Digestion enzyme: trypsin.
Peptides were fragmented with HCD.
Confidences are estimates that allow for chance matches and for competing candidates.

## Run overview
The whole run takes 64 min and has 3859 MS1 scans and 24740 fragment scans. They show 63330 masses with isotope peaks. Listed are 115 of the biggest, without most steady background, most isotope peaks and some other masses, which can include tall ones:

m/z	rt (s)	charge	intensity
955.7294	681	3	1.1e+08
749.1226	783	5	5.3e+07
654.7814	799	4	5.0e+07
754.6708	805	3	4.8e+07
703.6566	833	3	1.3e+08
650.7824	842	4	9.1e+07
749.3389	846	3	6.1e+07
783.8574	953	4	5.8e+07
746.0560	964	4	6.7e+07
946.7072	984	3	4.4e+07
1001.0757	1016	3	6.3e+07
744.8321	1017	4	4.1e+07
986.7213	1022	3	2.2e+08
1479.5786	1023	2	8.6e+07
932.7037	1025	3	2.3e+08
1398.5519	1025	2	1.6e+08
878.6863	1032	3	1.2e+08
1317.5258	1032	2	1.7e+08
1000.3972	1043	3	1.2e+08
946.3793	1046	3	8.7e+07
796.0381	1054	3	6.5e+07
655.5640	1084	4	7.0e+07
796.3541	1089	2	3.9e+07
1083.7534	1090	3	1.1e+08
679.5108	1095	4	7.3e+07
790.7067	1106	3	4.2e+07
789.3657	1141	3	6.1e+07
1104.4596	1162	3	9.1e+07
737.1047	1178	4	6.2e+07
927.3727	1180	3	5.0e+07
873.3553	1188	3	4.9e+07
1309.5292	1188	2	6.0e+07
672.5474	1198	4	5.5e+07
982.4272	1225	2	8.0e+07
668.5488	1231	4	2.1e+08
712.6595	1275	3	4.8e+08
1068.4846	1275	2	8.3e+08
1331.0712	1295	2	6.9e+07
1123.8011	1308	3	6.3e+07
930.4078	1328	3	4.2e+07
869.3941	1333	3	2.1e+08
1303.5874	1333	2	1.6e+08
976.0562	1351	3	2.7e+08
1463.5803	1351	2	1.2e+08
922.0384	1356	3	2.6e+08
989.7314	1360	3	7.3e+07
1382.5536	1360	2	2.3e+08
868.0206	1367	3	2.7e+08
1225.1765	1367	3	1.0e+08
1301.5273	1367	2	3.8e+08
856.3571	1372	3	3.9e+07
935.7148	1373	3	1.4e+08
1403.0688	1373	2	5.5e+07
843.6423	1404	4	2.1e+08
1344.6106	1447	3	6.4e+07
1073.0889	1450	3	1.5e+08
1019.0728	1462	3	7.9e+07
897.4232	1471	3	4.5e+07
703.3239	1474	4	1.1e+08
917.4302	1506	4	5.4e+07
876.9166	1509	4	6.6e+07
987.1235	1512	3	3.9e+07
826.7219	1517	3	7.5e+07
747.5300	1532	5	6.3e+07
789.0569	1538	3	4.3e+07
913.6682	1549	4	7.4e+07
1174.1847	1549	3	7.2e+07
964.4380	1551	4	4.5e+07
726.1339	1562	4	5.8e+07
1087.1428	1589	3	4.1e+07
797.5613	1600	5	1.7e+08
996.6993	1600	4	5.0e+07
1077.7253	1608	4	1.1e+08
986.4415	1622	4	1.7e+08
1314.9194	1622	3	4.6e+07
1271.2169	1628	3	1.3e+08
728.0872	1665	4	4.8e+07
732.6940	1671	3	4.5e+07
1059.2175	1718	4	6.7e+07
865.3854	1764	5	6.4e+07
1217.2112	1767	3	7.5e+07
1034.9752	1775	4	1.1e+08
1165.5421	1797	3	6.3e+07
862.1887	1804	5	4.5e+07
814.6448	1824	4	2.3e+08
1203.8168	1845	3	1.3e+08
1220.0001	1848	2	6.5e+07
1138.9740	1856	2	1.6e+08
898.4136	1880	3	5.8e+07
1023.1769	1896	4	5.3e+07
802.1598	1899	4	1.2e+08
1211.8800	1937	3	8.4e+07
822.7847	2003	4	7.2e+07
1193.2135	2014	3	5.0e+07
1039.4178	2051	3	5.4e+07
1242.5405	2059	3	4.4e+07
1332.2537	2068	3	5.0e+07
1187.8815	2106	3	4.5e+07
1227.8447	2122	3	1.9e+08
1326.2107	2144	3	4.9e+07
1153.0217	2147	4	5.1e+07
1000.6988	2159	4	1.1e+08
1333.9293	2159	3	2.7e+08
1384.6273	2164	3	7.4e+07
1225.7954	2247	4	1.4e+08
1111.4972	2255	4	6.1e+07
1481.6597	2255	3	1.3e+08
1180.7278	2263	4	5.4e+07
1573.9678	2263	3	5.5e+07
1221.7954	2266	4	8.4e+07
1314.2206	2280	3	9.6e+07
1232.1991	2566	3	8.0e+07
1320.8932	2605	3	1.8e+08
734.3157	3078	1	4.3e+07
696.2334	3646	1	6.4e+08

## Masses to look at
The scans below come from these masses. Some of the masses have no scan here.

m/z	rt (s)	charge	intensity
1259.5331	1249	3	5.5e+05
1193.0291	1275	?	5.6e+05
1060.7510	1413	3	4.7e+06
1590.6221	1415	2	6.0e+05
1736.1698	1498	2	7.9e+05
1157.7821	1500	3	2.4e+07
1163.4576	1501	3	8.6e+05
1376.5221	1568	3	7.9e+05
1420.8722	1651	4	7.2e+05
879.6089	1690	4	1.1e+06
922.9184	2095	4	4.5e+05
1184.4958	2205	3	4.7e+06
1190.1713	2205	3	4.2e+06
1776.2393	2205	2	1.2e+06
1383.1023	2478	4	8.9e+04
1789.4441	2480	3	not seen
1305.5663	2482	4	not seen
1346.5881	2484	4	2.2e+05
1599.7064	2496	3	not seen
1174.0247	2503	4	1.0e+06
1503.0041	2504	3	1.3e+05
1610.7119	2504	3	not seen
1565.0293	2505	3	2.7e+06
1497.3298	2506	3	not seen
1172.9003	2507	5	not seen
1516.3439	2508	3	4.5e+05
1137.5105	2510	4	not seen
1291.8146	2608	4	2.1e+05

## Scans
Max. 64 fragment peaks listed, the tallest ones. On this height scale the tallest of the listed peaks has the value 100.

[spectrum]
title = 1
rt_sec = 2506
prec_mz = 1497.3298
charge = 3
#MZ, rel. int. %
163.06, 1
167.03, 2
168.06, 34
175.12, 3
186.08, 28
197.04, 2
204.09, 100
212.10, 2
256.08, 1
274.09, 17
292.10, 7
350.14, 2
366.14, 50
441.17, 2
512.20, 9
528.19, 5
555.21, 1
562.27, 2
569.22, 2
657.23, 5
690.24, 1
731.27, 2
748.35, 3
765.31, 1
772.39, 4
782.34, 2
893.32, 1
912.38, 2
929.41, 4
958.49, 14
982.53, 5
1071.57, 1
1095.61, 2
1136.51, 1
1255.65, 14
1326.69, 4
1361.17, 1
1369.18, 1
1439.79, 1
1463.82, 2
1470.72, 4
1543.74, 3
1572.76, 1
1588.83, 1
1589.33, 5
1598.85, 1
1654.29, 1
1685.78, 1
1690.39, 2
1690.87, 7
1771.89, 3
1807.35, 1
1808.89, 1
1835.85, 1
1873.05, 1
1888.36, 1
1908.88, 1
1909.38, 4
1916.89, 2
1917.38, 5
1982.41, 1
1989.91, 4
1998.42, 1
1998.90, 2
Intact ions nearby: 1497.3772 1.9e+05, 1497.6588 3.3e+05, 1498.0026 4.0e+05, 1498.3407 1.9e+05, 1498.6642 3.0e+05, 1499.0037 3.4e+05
Best match: NPNNDQVFPNGTLAPSIPIWGGSWR, glycosylated (about 1753 Da of glycan, composition uncertain)
Match confidence: high
Interpreted peaks: [(204.09, "HexNAc oxonium"), (366.14, "HexHexNAc oxonium"), (168.06, "HexNAc-2H2O oxonium"), (186.08, "HexNAc-H2O oxonium"), (958.49, "y8"), (1255.65, "y11"), (512.20, "HexHexNAcFuc oxonium"), (528.19, "Hex2HexNAc oxonium"), (1470.72, "Y1^2"), (1326.69, "y12"), (929.41, "b8"), (1543.74, "Y1+Fuc^2"), (175.12, "y1"), (748.35, "y6"), (562.27, "y5"), (782.34, "b7"), (441.17, "int. PNND"), (912.38, "b8-NH3"), (212.10, "b2"), (1439.79, "y13"), (765.31, "b7-NH3"), (1071.57, "y9"), (555.21, "b5"), (1369.18, "Y0^2")]

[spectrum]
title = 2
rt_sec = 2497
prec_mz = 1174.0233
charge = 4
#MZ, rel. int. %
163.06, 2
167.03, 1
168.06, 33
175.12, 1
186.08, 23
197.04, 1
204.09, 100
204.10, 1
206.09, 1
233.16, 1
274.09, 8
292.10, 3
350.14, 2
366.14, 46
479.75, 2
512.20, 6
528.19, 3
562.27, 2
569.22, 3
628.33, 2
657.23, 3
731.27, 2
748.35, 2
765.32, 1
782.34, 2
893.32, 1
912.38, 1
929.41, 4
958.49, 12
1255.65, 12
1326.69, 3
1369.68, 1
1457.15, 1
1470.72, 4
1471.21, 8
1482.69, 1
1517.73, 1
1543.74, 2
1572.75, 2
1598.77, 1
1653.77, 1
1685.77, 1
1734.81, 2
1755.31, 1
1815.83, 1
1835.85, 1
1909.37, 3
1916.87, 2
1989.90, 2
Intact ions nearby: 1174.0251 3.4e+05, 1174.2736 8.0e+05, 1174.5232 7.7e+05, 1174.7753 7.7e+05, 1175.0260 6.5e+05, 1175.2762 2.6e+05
Best match: NPNNDQVFPNGTLAPSIPIWGGSWR carrying about 1956 Da of N-glycan of unsettled composition
Match confidence: high
Interpreted peaks: [(204.09, "HexNAc oxonium"), (366.14, "HexHexNAc oxonium"), (168.06, "HexNAc-2H2O oxonium"), (186.08, "HexNAc-H2O oxonium"), (958.49, "y8"), (1255.65, "y11"), (1471.21, "Y1^2 13C"), (512.20, "HexHexNAcFuc oxonium"), (929.41, "b8"), (1470.72, "Y1^2"), (1326.69, "y12"), (528.19, "Hex2HexNAc oxonium"), (479.75, "y8^2"), (748.35, "y6"), (562.27, "y5"), (628.33, "y11^2"), (782.34, "b7"), (1543.74, "Y1+Fuc^2"), (912.38, "b8-NH3"), (1482.69, "b14"), (765.32, "b7-NH3"), (175.12, "y1")]

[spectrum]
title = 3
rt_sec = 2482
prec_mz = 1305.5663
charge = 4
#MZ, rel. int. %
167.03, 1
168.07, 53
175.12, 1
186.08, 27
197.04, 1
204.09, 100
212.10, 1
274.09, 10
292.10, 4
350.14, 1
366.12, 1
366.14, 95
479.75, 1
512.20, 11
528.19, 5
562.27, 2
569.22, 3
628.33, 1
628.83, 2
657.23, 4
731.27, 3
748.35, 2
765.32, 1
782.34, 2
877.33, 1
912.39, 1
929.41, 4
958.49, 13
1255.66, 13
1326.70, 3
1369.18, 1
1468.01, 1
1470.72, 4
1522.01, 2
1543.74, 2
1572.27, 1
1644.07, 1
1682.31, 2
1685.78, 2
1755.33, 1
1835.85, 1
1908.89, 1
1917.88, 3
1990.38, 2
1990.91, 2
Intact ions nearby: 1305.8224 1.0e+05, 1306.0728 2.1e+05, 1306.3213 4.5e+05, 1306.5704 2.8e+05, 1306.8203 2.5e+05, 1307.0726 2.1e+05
Best match: NPNNDQVFPNGTLAPSIPIWGGSWR with an N-glycan of about 2482 Da, composition not settled
Match confidence: high
Interpreted peaks: [(204.09, "HexNAc oxonium"), (366.14, "HexHexNAc oxonium"), (168.07, "HexNAc-2H2O oxonium"), (186.08, "HexNAc-H2O oxonium"), (958.49, "y8"), (1255.66, "y11"), (274.09, "NeuAc-H2O oxonium"), (528.19, "Hex2HexNAc oxonium"), (1470.72, "Y1^2"), (292.10, "NeuAc oxonium"), (657.23, "HexHexNAcNeuAc oxonium"), (929.41, "b8"), (1326.70, "y12"), (748.35, "y6"), (782.34, "b7"), (562.27, "y5"), (628.83, "y11^2 13C"), (479.75, "y8^2"), (765.32, "b7-NH3"), (1572.27, "Y2^2"), (912.39, "b8-NH3"), (628.33, "y11^2"), (175.12, "y1"), (1369.18, "Y0^2"), (212.10, "b2")]

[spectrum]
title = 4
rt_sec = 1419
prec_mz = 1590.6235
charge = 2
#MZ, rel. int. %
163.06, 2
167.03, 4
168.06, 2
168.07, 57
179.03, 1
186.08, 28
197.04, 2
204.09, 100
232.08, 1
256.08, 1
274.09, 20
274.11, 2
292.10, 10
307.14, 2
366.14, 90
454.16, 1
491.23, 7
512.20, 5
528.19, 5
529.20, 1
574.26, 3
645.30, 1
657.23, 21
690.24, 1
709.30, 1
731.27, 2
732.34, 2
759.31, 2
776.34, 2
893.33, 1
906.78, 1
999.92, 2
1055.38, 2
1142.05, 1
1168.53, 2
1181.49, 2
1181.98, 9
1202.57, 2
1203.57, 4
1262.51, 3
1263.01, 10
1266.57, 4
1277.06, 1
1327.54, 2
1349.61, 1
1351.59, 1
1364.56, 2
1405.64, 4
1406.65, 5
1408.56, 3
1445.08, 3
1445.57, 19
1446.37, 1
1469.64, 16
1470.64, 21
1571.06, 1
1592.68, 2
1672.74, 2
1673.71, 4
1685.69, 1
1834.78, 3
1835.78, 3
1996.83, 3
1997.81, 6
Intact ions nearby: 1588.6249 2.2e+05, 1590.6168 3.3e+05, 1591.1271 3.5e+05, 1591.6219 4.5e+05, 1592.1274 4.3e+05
Best match: LGNWSAM[+15.9949]PSC[+57.0215]K, glycosylated (about 1914 Da of glycan, composition uncertain)
Match confidence: high
Interpreted peaks: [(204.09, "HexNAc oxonium"), (366.14, "HexHexNAc oxonium"), (168.07, "HexNAc-2H2O oxonium"), (186.08, "HexNAc-H2O oxonium"), (1470.64, "Y1 13C"), (657.23, "HexHexNAcNeuAc oxonium"), (274.09, "NeuAc-H2O oxonium"), (1469.64, "Y1"), (292.10, "NeuAc oxonium"), (491.23, "y4"), (528.19, "Hex2HexNAc oxonium"), (1266.57, "Y0"), (1835.78, "Y3 13C"), (574.26, "y5-CH4SO"), (1996.83, "Y4"), (1834.78, "Y3"), (1672.74, "Y2"), (776.34, "b7"), (307.14, "y2"), (759.31, "b7-NH3"), (732.34, "y7-CH4SO"), (645.30, "y6-CH4SO"), (709.30, "y6")]

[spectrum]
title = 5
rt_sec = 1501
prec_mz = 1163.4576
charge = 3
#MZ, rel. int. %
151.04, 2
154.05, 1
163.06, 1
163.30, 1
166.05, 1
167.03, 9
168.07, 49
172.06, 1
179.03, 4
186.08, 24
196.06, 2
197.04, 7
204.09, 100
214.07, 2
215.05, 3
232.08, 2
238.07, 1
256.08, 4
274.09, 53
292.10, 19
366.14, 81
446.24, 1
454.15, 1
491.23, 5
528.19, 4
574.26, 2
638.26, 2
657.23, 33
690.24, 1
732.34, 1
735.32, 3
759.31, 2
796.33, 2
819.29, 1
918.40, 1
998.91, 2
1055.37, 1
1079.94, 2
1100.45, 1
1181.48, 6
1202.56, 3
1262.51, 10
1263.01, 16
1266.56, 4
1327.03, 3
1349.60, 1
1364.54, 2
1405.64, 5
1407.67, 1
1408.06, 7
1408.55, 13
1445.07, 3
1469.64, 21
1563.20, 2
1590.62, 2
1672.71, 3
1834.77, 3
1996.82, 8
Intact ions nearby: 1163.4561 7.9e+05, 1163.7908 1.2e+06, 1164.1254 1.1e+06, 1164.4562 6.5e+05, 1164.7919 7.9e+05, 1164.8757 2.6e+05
Best match: LGNWSAM[+15.9949]PSC[+57.0215]K with an N-glycan of about 2222 Da, composition not settled
Match confidence: high
Interpreted peaks: [(204.09, "HexNAc oxonium"), (366.14, "HexHexNAc oxonium"), (274.09, "NeuAc-H2O oxonium"), (168.07, "HexNAc-2H2O oxonium"), (657.23, "HexHexNAcNeuAc oxonium"), (186.08, "HexNAc-H2O oxonium"), (1469.64, "Y1"), (292.10, "NeuAc oxonium"), (1996.82, "Y4"), (491.23, "y4"), (528.19, "Hex2HexNAc oxonium"), (1266.56, "Y0"), (1834.77, "Y3"), (735.32, "Y1^2"), (1672.71, "Y2"), (759.31, "b7-NH3"), (796.33, "y7"), (638.26, "y5"), (998.91, "Y4^2"), (1079.94, "Y5^2"), (732.34, "y7-CH4SO")]

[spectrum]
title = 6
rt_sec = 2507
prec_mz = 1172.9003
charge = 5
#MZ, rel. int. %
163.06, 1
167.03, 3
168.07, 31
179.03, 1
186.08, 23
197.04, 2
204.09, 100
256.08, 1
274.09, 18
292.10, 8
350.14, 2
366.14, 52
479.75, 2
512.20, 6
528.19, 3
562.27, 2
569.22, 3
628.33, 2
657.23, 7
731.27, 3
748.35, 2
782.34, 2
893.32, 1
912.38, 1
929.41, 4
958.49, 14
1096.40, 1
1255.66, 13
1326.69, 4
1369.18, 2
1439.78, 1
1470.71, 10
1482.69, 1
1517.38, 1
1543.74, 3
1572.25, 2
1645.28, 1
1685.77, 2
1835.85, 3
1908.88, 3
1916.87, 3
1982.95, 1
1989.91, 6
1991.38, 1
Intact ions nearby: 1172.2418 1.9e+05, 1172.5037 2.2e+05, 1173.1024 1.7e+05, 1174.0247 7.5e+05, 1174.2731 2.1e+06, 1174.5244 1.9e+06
Best match: NPNNDQVFPN[+3122.1213]GTLAPSIPIWGGSWR picked at isotope +1
Match confidence: high
Interpreted peaks: [(204.09, "HexNAc oxonium"), (366.14, "HexHexNAc oxonium"), (168.07, "HexNAc-2H2O oxonium"), (186.08, "HexNAc-H2O oxonium"), (274.09, "NeuAc-H2O oxonium"), (958.49, "y8"), (1255.66, "y11"), (1470.71, "Y1^2"), (292.10, "NeuAc oxonium"), (657.23, "HexHexNAcNeuAc oxonium"), (512.20, "HexHexNAcFuc oxonium"), (929.41, "b8"), (1326.69, "y12"), (528.19, "Hex2HexNAc oxonium"), (1543.74, "Y1+Fuc^2"), (1572.25, "Y2^2"), (782.34, "b7"), (628.33, "y11^2"), (748.35, "y6"), (562.27, "y5"), (479.75, "y8^2"), (1369.18, "Y0^2"), (912.38, "b8-NH3"), (1439.78, "y13"), (1645.28, "Y2+Fuc^2"), (1482.69, "b14")]

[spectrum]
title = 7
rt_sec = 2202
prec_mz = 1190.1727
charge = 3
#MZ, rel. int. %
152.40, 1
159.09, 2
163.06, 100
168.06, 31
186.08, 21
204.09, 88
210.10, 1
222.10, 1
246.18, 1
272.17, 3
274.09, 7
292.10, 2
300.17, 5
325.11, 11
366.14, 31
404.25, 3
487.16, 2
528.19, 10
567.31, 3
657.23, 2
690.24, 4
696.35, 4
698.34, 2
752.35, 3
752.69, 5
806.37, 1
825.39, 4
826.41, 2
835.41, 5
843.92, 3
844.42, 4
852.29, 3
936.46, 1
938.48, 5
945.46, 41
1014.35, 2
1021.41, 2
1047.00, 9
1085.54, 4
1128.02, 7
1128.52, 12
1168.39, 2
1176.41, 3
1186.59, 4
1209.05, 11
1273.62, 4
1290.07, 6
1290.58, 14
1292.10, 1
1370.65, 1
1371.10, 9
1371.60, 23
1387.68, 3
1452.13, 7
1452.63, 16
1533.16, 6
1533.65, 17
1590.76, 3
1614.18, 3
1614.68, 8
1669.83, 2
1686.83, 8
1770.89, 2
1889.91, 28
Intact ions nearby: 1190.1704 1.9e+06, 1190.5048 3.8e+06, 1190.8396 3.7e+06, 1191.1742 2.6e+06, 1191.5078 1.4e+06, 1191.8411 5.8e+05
Best match: LWNSTFLEEYSAVK, glycosylated (about 1882 Da of glycan, composition uncertain)
Match confidence: high
Interpreted peaks: [(204.09, "HexNAc oxonium"), (945.46, "Y1^2"), (366.14, "HexHexNAc oxonium"), (168.06, "HexNAc-2H2O oxonium"), (1889.91, "Y1"), (186.08, "HexNAc-H2O oxonium"), (1290.58, "Y5^2 13C"), (1128.52, "Y3^2 13C"), (1209.05, "Y4^2"), (528.19, "Hex2HexNAc oxonium"), (1047.00, "Y2^2"), (1686.83, "Y0"), (1128.02, "Y3^2"), (274.09, "NeuAc-H2O oxonium"), (1290.07, "Y5^2"), (752.69, "Y3^3 13C"), (938.48, "y8"), (300.17, "b2"), (1085.54, "y9"), (696.35, "y6"), (844.42, "b7-H2O"), (1273.62, "y11"), (825.39, "y7"), (1186.59, "y10"), (1387.68, "y12"), (752.35, "Y3^3"), (567.31, "y5"), (843.92, "Y0^2"), (404.25, "y4"), (272.17, "a2"), (698.34, "Y2^3"), (292.10, "NeuAc oxonium"), (657.23, "HexHexNAcNeuAc oxonium"), (159.09, "immonium W"), (806.37, "Y4^3"), (246.18, "y2")]

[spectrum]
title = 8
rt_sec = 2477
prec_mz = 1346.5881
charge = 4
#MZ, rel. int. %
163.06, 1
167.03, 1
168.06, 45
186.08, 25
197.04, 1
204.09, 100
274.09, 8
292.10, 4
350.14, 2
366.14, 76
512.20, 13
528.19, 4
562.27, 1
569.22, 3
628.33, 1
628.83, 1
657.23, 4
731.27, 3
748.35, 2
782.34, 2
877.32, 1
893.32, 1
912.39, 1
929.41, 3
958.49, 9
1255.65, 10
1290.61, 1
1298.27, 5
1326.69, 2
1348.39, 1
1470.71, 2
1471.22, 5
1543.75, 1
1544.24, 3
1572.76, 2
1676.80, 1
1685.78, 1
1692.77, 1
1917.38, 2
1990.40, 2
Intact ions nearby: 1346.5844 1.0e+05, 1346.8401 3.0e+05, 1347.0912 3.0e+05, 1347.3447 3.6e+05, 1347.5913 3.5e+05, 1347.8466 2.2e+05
Best match: NPNNDQVFPNGTLAPSIPIWGGSWR plus an N-glycan near 2645 Da; its composition is open, taking the precursor as the M+1 isotope peak
Match confidence: high
Interpreted peaks: [(204.09, "HexNAc oxonium"), (366.14, "HexHexNAc oxonium"), (168.06, "HexNAc-2H2O oxonium"), (186.08, "HexNAc-H2O oxonium"), (512.20, "HexHexNAcFuc oxonium"), (1255.65, "y11"), (958.49, "y8"), (1471.22, "Y1^2 13C"), (528.19, "Hex2HexNAc oxonium"), (1544.24, "Y1+Fuc^2 13C"), (929.41, "b8"), (1470.71, "Y1^2"), (1326.69, "y12"), (748.35, "y6"), (782.34, "b7"), (628.83, "y11^2 13C"), (1543.75, "Y1+Fuc^2"), (628.33, "y11^2"), (562.27, "y5"), (912.39, "b8-NH3")]

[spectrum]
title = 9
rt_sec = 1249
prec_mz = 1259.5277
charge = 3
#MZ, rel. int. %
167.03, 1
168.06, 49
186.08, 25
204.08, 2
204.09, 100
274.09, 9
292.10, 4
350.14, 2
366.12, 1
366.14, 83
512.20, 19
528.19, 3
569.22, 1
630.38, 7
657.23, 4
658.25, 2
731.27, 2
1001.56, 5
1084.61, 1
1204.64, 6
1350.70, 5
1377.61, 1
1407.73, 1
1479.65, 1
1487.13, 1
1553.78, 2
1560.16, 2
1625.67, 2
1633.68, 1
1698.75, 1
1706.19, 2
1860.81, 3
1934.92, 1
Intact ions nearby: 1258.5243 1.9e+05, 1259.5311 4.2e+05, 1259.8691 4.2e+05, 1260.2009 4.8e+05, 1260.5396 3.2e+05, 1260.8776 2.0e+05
Best match: unidentified

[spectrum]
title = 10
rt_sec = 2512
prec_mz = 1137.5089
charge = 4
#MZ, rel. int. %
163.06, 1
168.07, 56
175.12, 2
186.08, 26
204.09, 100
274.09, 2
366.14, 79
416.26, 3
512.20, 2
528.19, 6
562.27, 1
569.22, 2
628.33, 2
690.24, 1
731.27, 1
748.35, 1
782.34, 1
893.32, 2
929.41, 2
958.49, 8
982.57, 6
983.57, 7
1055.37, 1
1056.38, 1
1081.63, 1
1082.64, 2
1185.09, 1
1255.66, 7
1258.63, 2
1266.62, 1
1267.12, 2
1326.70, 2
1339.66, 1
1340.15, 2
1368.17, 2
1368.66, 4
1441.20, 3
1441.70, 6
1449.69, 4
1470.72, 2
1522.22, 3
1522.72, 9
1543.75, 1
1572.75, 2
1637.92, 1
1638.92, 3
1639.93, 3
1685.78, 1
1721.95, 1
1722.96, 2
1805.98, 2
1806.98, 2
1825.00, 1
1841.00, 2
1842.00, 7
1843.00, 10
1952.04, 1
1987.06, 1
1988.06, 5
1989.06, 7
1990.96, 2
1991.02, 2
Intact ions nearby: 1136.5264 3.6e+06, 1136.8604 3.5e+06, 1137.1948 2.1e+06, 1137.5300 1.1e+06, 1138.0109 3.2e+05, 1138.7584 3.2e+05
Best match: NPNNDQVFPN[+1809.6661]GTLAPSIPIWGGSWR
Match confidence: high
Interpreted peaks: [(204.09, "HexNAc oxonium"), (366.14, "HexHexNAc oxonium"), (168.07, "HexNAc-2H2O oxonium"), (186.08, "HexNAc-H2O oxonium"), (958.49, "y8"), (1255.66, "y11"), (528.19, "Hex2HexNAc oxonium"), (1470.72, "Y1^2"), (929.41, "b8"), (1326.70, "y12"), (512.20, "HexHexNAcFuc oxonium"), (175.12, "y1"), (628.33, "y11^2"), (748.35, "y6"), (782.34, "b7"), (562.27, "y5"), (1543.75, "Y1+Fuc^2")]

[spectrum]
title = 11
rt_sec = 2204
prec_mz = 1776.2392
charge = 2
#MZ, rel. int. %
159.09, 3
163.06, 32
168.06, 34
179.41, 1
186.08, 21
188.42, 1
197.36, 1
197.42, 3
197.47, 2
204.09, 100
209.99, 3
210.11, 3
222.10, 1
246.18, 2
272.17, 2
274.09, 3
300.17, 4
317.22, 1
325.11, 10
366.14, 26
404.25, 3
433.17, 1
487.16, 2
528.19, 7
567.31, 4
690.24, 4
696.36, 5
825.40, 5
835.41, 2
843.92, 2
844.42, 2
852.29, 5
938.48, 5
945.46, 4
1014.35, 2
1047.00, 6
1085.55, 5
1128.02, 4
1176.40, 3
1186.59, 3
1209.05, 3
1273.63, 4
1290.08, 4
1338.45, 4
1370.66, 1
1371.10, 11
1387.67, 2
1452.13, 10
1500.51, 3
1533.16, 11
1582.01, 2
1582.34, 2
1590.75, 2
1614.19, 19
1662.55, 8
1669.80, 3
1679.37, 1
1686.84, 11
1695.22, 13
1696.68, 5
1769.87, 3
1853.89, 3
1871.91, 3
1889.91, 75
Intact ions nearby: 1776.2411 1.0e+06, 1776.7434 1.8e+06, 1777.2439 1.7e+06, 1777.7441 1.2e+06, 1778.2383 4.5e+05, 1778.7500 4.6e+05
Best match: LWNSTFLEEYSAVK with an N-glycan of about 1865 Da, composition not settled
Match confidence: high
Interpreted peaks: [(204.09, "HexNAc oxonium"), (1889.91, "Y1"), (168.06, "HexNAc-2H2O oxonium"), (366.14, "HexHexNAc oxonium"), (186.08, "HexNAc-H2O oxonium"), (1686.84, "Y0"), (528.19, "Hex2HexNAc oxonium"), (1047.00, "Y2^2"), (825.40, "y7"), (1085.55, "y9"), (938.48, "y8"), (696.36, "y6"), (1128.02, "Y3^2"), (945.46, "Y1^2"), (300.17, "b2"), (567.31, "y5"), (1290.08, "Y5^2"), (1273.63, "y11"), (404.25, "y4"), (1209.05, "Y4^2"), (1186.59, "y10"), (159.09, "immonium W"), (272.17, "a2"), (844.42, "Y0^2 13C"), (1387.67, "y12"), (246.18, "y2"), (843.92, "Y0^2"), (317.22, "y3")]

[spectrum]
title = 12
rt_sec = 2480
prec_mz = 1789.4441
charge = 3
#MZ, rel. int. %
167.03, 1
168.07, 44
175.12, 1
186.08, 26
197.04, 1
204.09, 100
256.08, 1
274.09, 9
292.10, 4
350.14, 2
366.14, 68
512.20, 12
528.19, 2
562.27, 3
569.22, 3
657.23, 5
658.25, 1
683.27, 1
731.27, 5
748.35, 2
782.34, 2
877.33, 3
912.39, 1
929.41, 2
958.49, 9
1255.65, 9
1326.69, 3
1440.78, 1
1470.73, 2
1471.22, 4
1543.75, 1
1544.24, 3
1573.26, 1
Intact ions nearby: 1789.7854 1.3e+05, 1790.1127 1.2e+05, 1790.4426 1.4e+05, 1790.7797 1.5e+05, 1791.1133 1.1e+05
Best match: NPNNDQVFPN[+2627.9465]GTLAPSIPIWGGSWR picked at isotope +1
Match confidence: high
Interpreted peaks: [(204.09, "HexNAc oxonium"), (366.14, "HexHexNAc oxonium"), (168.07, "HexNAc-2H2O oxonium"), (186.08, "HexNAc-H2O oxonium"), (512.20, "HexHexNAcFuc oxonium"), (274.09, "NeuAc-H2O oxonium"), (958.49, "y8"), (1255.65, "y11"), (657.23, "HexHexNAcNeuAc oxonium"), (292.10, "NeuAc oxonium"), (1471.22, "Y1^2 13C"), (1326.69, "y12"), (562.27, "y5"), (929.41, "b8"), (528.19, "Hex2HexNAc oxonium"), (782.34, "b7"), (1470.73, "Y1^2"), (748.35, "y6"), (912.39, "b8-NH3"), (1543.75, "Y1+Fuc^2"), (175.12, "y1"), (683.27, "b6")]

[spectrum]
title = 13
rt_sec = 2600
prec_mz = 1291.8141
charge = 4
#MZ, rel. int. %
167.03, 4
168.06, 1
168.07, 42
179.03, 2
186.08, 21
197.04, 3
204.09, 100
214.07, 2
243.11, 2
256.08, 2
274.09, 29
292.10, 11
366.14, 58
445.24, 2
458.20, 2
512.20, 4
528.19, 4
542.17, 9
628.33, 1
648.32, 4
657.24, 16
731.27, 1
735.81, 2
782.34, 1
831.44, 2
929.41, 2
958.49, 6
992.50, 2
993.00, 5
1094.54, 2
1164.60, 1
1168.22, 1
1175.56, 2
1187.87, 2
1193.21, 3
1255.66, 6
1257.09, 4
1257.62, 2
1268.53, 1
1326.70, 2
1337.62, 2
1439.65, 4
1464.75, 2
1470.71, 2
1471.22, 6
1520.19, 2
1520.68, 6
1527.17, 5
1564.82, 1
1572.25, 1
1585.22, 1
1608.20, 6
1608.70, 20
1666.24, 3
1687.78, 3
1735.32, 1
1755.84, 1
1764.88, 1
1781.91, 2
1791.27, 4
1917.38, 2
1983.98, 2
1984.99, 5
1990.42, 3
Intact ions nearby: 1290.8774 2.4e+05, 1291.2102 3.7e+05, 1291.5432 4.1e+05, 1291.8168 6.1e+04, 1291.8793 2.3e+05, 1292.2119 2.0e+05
Best match: NPNNDQVFPN[+2424.8671]GTLAPSIPIWGGSWR picked at isotope +2
Match confidence: high
Interpreted peaks: [(204.09, "HexNAc oxonium"), (366.14, "HexHexNAc oxonium"), (168.07, "HexNAc-2H2O oxonium"), (274.09, "NeuAc-H2O oxonium"), (186.08, "HexNAc-H2O oxonium"), (657.24, "HexHexNAcNeuAc oxonium"), (292.10, "NeuAc oxonium"), (1255.66, "y11"), (1471.22, "Y1^2 13C"), (958.49, "y8"), (512.20, "HexHexNAcFuc oxonium"), (528.19, "Hex2HexNAc oxonium"), (929.41, "b8"), (1326.70, "y12"), (1470.71, "Y1^2"), (628.33, "y11^2"), (1572.25, "Y2^2"), (782.34, "b7")]

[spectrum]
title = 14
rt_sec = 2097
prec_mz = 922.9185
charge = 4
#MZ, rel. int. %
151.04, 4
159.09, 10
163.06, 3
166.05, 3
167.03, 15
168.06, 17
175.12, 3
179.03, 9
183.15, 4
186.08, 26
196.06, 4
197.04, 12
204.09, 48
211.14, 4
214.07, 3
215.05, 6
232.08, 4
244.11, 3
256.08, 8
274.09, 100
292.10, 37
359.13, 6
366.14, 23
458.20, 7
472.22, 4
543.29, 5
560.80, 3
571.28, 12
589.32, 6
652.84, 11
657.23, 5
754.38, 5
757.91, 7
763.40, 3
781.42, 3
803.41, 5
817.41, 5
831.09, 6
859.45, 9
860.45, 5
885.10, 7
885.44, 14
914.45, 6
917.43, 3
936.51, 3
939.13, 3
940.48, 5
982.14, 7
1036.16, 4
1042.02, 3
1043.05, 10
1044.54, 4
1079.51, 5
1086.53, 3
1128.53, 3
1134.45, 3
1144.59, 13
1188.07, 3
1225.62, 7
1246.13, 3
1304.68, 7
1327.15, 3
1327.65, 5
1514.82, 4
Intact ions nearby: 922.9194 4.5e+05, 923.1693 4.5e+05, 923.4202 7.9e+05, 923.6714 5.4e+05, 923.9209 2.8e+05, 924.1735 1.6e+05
Best match: unknown

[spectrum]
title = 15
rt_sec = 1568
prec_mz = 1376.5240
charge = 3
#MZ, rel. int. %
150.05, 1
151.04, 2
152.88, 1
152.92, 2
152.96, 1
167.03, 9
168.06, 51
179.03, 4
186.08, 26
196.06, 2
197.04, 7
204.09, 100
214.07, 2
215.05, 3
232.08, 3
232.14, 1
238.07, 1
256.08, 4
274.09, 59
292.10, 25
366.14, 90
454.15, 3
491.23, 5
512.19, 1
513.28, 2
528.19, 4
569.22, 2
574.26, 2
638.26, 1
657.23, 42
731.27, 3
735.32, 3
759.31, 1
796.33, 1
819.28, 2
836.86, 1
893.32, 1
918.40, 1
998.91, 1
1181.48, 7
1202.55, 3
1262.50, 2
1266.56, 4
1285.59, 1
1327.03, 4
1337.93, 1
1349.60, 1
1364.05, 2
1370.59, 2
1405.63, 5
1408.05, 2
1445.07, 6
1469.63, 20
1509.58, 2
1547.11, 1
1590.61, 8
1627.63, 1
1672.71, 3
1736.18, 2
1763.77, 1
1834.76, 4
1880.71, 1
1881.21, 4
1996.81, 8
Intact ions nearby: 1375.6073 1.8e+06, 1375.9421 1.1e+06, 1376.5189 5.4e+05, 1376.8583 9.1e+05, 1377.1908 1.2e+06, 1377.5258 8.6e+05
Best match: LGNWSAM[+15.9949]PSC[+57.0215]K plus an N-glycan near 2861 Da; its composition is open
Match confidence: high
Interpreted peaks: [(204.09, "HexNAc oxonium"), (366.14, "HexHexNAc oxonium"), (274.09, "NeuAc-H2O oxonium"), (168.06, "HexNAc-2H2O oxonium"), (657.23, "HexHexNAcNeuAc oxonium"), (186.08, "HexNAc-H2O oxonium"), (292.10, "NeuAc oxonium"), (1469.63, "Y1"), (1996.81, "Y4"), (491.23, "y4"), (528.19, "Hex2HexNAc oxonium"), (1266.56, "Y0"), (1834.76, "Y3"), (1672.71, "Y2"), (735.32, "Y1^2"), (574.26, "y5-CH4SO"), (759.31, "b7-NH3"), (998.91, "Y4^2"), (836.86, "Y2^2"), (796.33, "y7"), (638.26, "y5")]

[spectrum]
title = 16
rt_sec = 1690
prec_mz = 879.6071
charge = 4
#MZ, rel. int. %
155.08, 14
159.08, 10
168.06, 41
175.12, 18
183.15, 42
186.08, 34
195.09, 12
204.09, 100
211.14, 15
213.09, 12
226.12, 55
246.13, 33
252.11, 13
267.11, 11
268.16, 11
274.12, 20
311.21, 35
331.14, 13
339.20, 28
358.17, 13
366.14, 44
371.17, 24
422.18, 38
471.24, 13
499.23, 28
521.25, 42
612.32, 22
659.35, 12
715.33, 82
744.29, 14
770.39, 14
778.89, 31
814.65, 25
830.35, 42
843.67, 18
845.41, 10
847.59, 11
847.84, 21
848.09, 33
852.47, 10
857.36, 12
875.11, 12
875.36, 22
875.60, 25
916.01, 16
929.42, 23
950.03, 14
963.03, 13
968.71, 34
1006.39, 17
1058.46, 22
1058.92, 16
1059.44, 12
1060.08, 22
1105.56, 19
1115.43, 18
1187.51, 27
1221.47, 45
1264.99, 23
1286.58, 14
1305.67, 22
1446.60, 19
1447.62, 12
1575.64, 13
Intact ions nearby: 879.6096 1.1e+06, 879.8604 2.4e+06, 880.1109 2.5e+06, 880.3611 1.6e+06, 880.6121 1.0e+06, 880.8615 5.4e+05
Best match: AGPLC[+57.0215]LGTGC[+57.0215]SPDNGGC[+57.0215]EHEC[+57.0215]VEEVDGHVSC[+57.0215]R
Match confidence: very high
Interpreted peaks: [(715.33, "y6"), (226.12, "b3"), (1221.47, "y21^2"), (830.35, "y7"), (521.25, "y4"), (183.15, "int. PL-CO"), (422.18, "y3"), (311.21, "a4"), (968.71, "y26^3"), (848.09, "y30^4 13C2"), (246.13, "int. LC[+57.0215]-CO"), (499.23, "b5"), (339.20, "b4"), (1187.51, "y10"), (875.60, "parent-NH3^4 13C"), (814.65, "y21^3"), (371.17, "int. PLC[+57.0215]"), (929.42, "y8"), (1264.99, "y22^2"), (1058.46, "y9"), (875.36, "parent-NH3^4"), (612.32, "b6"), (847.84, "y30^4 13C"), (274.12, "int. LC[+57.0215]"), (1446.60, "y12"), (175.12, "y1"), (843.67, "y22^3"), (1006.39, "y27^3"), (916.01, "y24^3"), (211.14, "int. PL"), (155.08, "int. GP"), (770.39, "b8"), (1286.58, "y11"), (471.24, "a5"), (1575.64, "y13"), (331.14, "int. C[+57.0215]LG"), (358.17, "y6^2"), (213.09, "int. PD"), (875.11, "parent-H2O^4"), (195.09, "int. GH"), (267.11, "int. EH"), (847.59, "y30^4"), (268.16, "int. GPL"), (159.08, "int. GT")]

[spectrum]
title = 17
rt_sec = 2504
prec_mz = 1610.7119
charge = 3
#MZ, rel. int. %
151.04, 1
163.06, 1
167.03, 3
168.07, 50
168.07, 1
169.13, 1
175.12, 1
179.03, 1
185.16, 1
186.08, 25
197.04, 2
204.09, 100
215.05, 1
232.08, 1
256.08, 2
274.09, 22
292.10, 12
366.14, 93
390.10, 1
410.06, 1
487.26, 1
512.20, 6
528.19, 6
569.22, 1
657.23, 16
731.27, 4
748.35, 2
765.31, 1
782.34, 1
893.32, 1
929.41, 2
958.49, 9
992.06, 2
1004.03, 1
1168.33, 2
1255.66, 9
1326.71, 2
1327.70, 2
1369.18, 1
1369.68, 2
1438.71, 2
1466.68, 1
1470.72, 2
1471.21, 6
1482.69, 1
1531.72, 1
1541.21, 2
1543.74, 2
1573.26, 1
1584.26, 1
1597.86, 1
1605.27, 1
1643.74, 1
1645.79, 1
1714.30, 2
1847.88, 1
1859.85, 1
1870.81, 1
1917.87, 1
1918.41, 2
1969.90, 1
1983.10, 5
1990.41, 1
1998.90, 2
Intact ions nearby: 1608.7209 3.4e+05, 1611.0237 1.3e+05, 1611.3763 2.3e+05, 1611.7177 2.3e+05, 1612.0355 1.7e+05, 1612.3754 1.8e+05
Best match: NPNNDQVFPNGTLAPSIPIWGGSWR with an N-glycan of about 2093 Da, composition not settled
Match confidence: high
Interpreted peaks: [(204.09, "HexNAc oxonium"), (366.14, "HexHexNAc oxonium"), (168.07, "HexNAc-2H2O oxonium"), (186.08, "HexNAc-H2O oxonium"), (958.49, "y8"), (1255.66, "y11"), (512.20, "HexHexNAcFuc oxonium"), (1471.21, "Y1^2 13C"), (528.19, "Hex2HexNAc oxonium"), (1369.68, "Y0^2 13C"), (1327.70, "y12 13C"), (1543.74, "Y1+Fuc^2"), (929.41, "b8"), (1326.71, "y12"), (748.35, "y6"), (1470.72, "Y1^2"), (1369.18, "Y0^2"), (1482.69, "b14"), (765.31, "b7-NH3"), (782.34, "b7"), (1597.86, "y15"), (175.12, "y1")]

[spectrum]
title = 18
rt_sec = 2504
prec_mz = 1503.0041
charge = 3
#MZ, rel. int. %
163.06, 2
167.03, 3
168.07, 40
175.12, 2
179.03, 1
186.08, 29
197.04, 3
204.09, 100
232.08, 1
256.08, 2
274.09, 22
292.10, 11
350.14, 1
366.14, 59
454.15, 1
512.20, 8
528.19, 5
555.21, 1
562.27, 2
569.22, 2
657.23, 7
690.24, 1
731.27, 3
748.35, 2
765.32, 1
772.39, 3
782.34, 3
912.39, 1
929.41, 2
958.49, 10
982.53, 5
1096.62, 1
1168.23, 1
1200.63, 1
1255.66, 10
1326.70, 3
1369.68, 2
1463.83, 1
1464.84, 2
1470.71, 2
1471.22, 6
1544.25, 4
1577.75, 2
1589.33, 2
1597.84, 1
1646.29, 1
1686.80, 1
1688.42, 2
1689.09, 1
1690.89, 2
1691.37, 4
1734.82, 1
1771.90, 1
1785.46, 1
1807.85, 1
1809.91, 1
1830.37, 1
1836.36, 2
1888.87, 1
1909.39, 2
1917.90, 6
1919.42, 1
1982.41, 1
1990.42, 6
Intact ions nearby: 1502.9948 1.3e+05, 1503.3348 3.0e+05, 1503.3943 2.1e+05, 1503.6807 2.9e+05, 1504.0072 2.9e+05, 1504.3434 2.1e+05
Best match: not identified

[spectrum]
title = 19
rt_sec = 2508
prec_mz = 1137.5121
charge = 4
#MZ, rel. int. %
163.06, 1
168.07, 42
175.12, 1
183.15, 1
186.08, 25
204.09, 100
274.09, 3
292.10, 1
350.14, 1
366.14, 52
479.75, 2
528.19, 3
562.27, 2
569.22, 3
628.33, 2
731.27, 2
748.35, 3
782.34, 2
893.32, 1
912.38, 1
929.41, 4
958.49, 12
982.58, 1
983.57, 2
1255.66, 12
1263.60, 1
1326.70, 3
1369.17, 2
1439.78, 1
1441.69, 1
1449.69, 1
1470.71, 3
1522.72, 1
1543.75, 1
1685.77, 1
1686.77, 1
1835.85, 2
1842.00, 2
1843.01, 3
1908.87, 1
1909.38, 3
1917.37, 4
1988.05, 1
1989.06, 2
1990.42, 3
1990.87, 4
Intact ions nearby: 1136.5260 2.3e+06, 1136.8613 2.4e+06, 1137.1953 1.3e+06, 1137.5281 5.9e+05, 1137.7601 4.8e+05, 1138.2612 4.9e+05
Best match: NPNNDQVFPNGTLAPSIPIWGGSWR carrying about 1810 Da of N-glycan of unsettled composition
Match confidence: high
Interpreted peaks: [(204.09, "HexNAc oxonium"), (366.14, "HexHexNAc oxonium"), (168.07, "HexNAc-2H2O oxonium"), (186.08, "HexNAc-H2O oxonium"), (958.49, "y8"), (1255.66, "y11"), (929.41, "b8"), (528.19, "Hex2HexNAc oxonium"), (1470.71, "Y1^2"), (748.35, "y6"), (1326.70, "y12"), (562.27, "y5"), (782.34, "b7"), (628.33, "y11^2"), (1369.17, "Y0^2"), (479.75, "y8^2"), (175.12, "y1"), (912.38, "b8-NH3"), (1439.78, "y13"), (1543.75, "Y1+Fuc^2")]

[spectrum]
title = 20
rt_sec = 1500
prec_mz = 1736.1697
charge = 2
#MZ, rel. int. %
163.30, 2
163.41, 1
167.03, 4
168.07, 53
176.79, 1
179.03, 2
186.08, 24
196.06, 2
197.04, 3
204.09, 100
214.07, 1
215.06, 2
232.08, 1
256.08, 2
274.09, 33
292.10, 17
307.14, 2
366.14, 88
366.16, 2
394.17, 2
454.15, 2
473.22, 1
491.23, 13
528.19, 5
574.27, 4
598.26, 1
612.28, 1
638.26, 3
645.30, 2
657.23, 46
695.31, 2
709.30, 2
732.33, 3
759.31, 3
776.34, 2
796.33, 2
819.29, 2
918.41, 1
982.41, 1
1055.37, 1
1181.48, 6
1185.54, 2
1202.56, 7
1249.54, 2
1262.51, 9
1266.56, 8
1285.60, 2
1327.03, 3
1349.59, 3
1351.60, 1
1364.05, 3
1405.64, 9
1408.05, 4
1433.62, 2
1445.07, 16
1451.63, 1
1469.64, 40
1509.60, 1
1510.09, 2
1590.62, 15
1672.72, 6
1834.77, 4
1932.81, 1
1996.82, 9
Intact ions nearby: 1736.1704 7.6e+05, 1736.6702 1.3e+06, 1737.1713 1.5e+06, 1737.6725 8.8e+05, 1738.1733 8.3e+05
Best match: LGN[+2204.7724]WSAM[+15.9949]PSC[+57.0215]K
Match confidence: high
Interpreted peaks: [(204.09, "HexNAc oxonium"), (366.14, "HexHexNAc oxonium"), (168.07, "HexNAc-2H2O oxonium"), (657.23, "HexHexNAcNeuAc oxonium"), (1469.64, "Y1"), (274.09, "NeuAc-H2O oxonium"), (186.08, "HexNAc-H2O oxonium"), (292.10, "NeuAc oxonium"), (491.23, "y4"), (1996.82, "Y4"), (1266.56, "Y0"), (1672.72, "Y2"), (528.19, "Hex2HexNAc oxonium"), (1834.77, "Y3"), (574.27, "y5-CH4SO"), (759.31, "b7-NH3"), (732.33, "y7-CH4SO"), (638.26, "y5"), (307.14, "y2"), (776.34, "b7"), (645.30, "y6-CH4SO"), (796.33, "y7"), (709.30, "y6"), (394.17, "y3"), (473.22, "y4-H2O"), (612.28, "b6-NH3"), (918.41, "y8-CH4SO"), (982.41, "y8")]

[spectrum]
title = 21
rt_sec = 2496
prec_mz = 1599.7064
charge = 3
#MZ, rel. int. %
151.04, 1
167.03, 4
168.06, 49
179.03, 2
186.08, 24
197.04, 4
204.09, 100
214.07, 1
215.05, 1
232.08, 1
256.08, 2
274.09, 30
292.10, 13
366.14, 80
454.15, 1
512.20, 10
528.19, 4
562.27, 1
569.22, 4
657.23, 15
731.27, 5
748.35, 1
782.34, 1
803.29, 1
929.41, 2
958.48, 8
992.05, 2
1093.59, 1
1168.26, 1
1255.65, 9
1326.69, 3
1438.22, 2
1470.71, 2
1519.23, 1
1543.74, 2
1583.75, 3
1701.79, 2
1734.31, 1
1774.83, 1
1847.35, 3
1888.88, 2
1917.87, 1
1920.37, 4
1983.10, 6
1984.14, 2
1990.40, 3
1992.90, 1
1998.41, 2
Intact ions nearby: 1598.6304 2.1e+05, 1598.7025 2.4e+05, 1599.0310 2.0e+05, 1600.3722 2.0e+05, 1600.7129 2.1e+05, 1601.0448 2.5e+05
Best match: NPNNDQVFPN[+2059.7349]GTLAPSIPIWGGSWR
Match confidence: high
Interpreted peaks: [(204.09, "HexNAc oxonium"), (366.14, "HexHexNAc oxonium"), (168.06, "HexNAc-2H2O oxonium"), (274.09, "NeuAc-H2O oxonium"), (186.08, "HexNAc-H2O oxonium"), (657.23, "HexHexNAcNeuAc oxonium"), (292.10, "NeuAc oxonium"), (512.20, "HexHexNAcFuc oxonium"), (1255.65, "y11"), (958.48, "y8"), (528.19, "Hex2HexNAc oxonium"), (1326.69, "y12"), (1470.71, "Y1^2"), (1543.74, "Y1+Fuc^2"), (929.41, "b8"), (782.34, "b7"), (748.35, "y6"), (562.27, "y5"), (1734.31, "Y4^2")]

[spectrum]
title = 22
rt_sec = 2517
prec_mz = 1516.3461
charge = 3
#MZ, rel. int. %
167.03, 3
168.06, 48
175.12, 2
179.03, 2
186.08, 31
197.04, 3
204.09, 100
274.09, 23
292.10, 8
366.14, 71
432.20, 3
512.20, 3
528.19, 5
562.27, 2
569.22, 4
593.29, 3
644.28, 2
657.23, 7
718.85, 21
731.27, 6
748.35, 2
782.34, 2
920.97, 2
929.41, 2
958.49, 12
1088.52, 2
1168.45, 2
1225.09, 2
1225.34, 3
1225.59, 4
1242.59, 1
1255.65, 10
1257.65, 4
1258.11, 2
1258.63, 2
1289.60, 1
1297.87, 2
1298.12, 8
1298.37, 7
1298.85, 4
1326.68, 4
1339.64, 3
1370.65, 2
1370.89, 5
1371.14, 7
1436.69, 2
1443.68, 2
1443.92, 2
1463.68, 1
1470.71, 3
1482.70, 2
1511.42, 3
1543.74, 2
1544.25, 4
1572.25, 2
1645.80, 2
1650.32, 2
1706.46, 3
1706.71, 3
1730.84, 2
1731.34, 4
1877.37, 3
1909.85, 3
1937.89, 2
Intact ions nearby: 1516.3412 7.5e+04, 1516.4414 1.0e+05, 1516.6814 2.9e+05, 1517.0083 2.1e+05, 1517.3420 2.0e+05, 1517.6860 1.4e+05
Best match: NPNNDQVFPNGTLAPSIPIWGGSWR with an N-glycan of about 1810 Da, composition not settled
Match confidence: high
Interpreted peaks: [(204.09, "HexNAc oxonium"), (366.14, "HexHexNAc oxonium"), (168.06, "HexNAc-2H2O oxonium"), (186.08, "HexNAc-H2O oxonium"), (958.49, "y8"), (1255.65, "y11"), (528.19, "Hex2HexNAc oxonium"), (1544.25, "Y1+Fuc^2 13C"), (1326.68, "y12"), (512.20, "HexHexNAcFuc oxonium"), (1470.71, "Y1^2"), (175.12, "y1"), (929.41, "b8"), (1572.25, "Y2^2"), (748.35, "y6"), (562.27, "y5"), (1543.74, "Y1+Fuc^2"), (1482.70, "b14"), (782.34, "b7")]

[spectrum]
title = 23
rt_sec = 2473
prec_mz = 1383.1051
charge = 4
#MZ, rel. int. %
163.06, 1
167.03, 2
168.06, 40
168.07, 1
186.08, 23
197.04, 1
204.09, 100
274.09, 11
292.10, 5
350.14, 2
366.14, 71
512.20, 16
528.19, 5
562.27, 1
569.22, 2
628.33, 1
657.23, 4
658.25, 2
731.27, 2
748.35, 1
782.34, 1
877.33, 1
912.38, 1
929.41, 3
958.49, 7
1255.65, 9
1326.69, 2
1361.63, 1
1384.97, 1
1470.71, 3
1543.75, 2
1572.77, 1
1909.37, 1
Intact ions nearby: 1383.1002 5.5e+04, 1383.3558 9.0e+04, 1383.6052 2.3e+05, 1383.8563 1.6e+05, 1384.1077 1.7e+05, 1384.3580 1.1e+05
Best match: NPNNDQVFPNGTLAPSIPIWGGSWR carrying about 2791 Da of N-glycan of unsettled composition, taking the precursor as the M+1 isotope peak
Match confidence: high
Interpreted peaks: [(204.09, "HexNAc oxonium"), (366.14, "HexHexNAc oxonium"), (168.06, "HexNAc-2H2O oxonium"), (186.08, "HexNAc-H2O oxonium"), (512.20, "HexHexNAcFuc oxonium"), (1255.65, "y11"), (958.49, "y8"), (528.19, "Hex2HexNAc oxonium"), (1470.71, "Y1^2"), (929.41, "b8"), (1326.69, "y12"), (1543.75, "Y1+Fuc^2"), (782.34, "b7"), (628.33, "y11^2"), (912.38, "b8-NH3"), (562.27, "y5"), (748.35, "y6")]

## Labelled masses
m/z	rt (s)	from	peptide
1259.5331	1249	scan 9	no label
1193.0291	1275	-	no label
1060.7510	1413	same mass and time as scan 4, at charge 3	LGNWSAM[+15.9949]PSC[+57.0215]K, glycosylated (about 1914 Da of glycan, composition uncertain)
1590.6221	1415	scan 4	LGNWSAM[+15.9949]PSC[+57.0215]K, glycosylated (about 1914 Da of glycan, composition uncertain)
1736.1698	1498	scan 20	LGN[+2204.7724]WSAM[+15.9949]PSC[+57.0215]K
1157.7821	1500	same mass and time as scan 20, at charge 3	LGN[+2204.7724]WSAM[+15.9949]PSC[+57.0215]K
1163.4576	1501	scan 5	LGNWSAM[+15.9949]PSC[+57.0215]K plus an N-glycan near 2222 Da; its composition is open
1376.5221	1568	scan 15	LGNWSAM[+15.9949]PSC[+57.0215]K plus an N-glycan near 2861 Da; its composition is open
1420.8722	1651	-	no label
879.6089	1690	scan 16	AGPLC[+57.0215]LGTGC[+57.0215]SPDNGGC[+57.0215]EHEC[+57.0215]VEEVDGHVSC[+57.0215]R
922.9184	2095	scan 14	no label
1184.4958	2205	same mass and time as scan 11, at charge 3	LWNSTFLEEYSAVK carrying about 1865 Da of N-glycan of unsettled composition
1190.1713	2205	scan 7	LWNSTFLEEYSAVK plus an N-glycan near 1882 Da; its composition is open
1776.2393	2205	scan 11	LWNSTFLEEYSAVK with an N-glycan of about 1865 Da, composition not settled
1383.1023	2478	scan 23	NPNNDQVFPNGTLAPSIPIWGGSWR, glycosylated (about 2791 Da of glycan, composition uncertain), taking the precursor as the M+1 isotope peak
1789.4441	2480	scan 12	NPNNDQVFPN[+2627.9465]GTLAPSIPIWGGSWR picked at isotope +1
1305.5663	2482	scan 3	NPNNDQVFPNGTLAPSIPIWGGSWR with an N-glycan of about 2482 Da, composition not settled
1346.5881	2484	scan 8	NPNNDQVFPNGTLAPSIPIWGGSWR plus an N-glycan near 2645 Da; its composition is open, taking the precursor as the M+1 isotope peak
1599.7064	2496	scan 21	NPNNDQVFPN[+2059.7349]GTLAPSIPIWGGSWR
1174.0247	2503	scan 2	NPNNDQVFPNGTLAPSIPIWGGSWR, glycosylated (about 1956 Da of glycan, composition uncertain)
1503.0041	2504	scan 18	no label
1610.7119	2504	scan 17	NPNNDQVFPNGTLAPSIPIWGGSWR with an N-glycan of about 2093 Da, composition not settled
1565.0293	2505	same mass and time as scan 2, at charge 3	NPNNDQVFPNGTLAPSIPIWGGSWR plus an N-glycan near 1956 Da; its composition is open
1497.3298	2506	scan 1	NPNNDQVFPNGTLAPSIPIWGGSWR, glycosylated (about 1753 Da of glycan, composition uncertain)
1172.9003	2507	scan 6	NPNNDQVFPN[+3122.1213]GTLAPSIPIWGGSWR picked at isotope +1
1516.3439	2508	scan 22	NPNNDQVFPNGTLAPSIPIWGGSWR plus an N-glycan near 1810 Da; its composition is open
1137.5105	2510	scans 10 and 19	NPNNDQVFPN[+1809.6661]GTLAPSIPIWGGSWR
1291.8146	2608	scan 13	NPNNDQVFPN[+2424.8671]GTLAPSIPIWGGSWR picked at isotope +2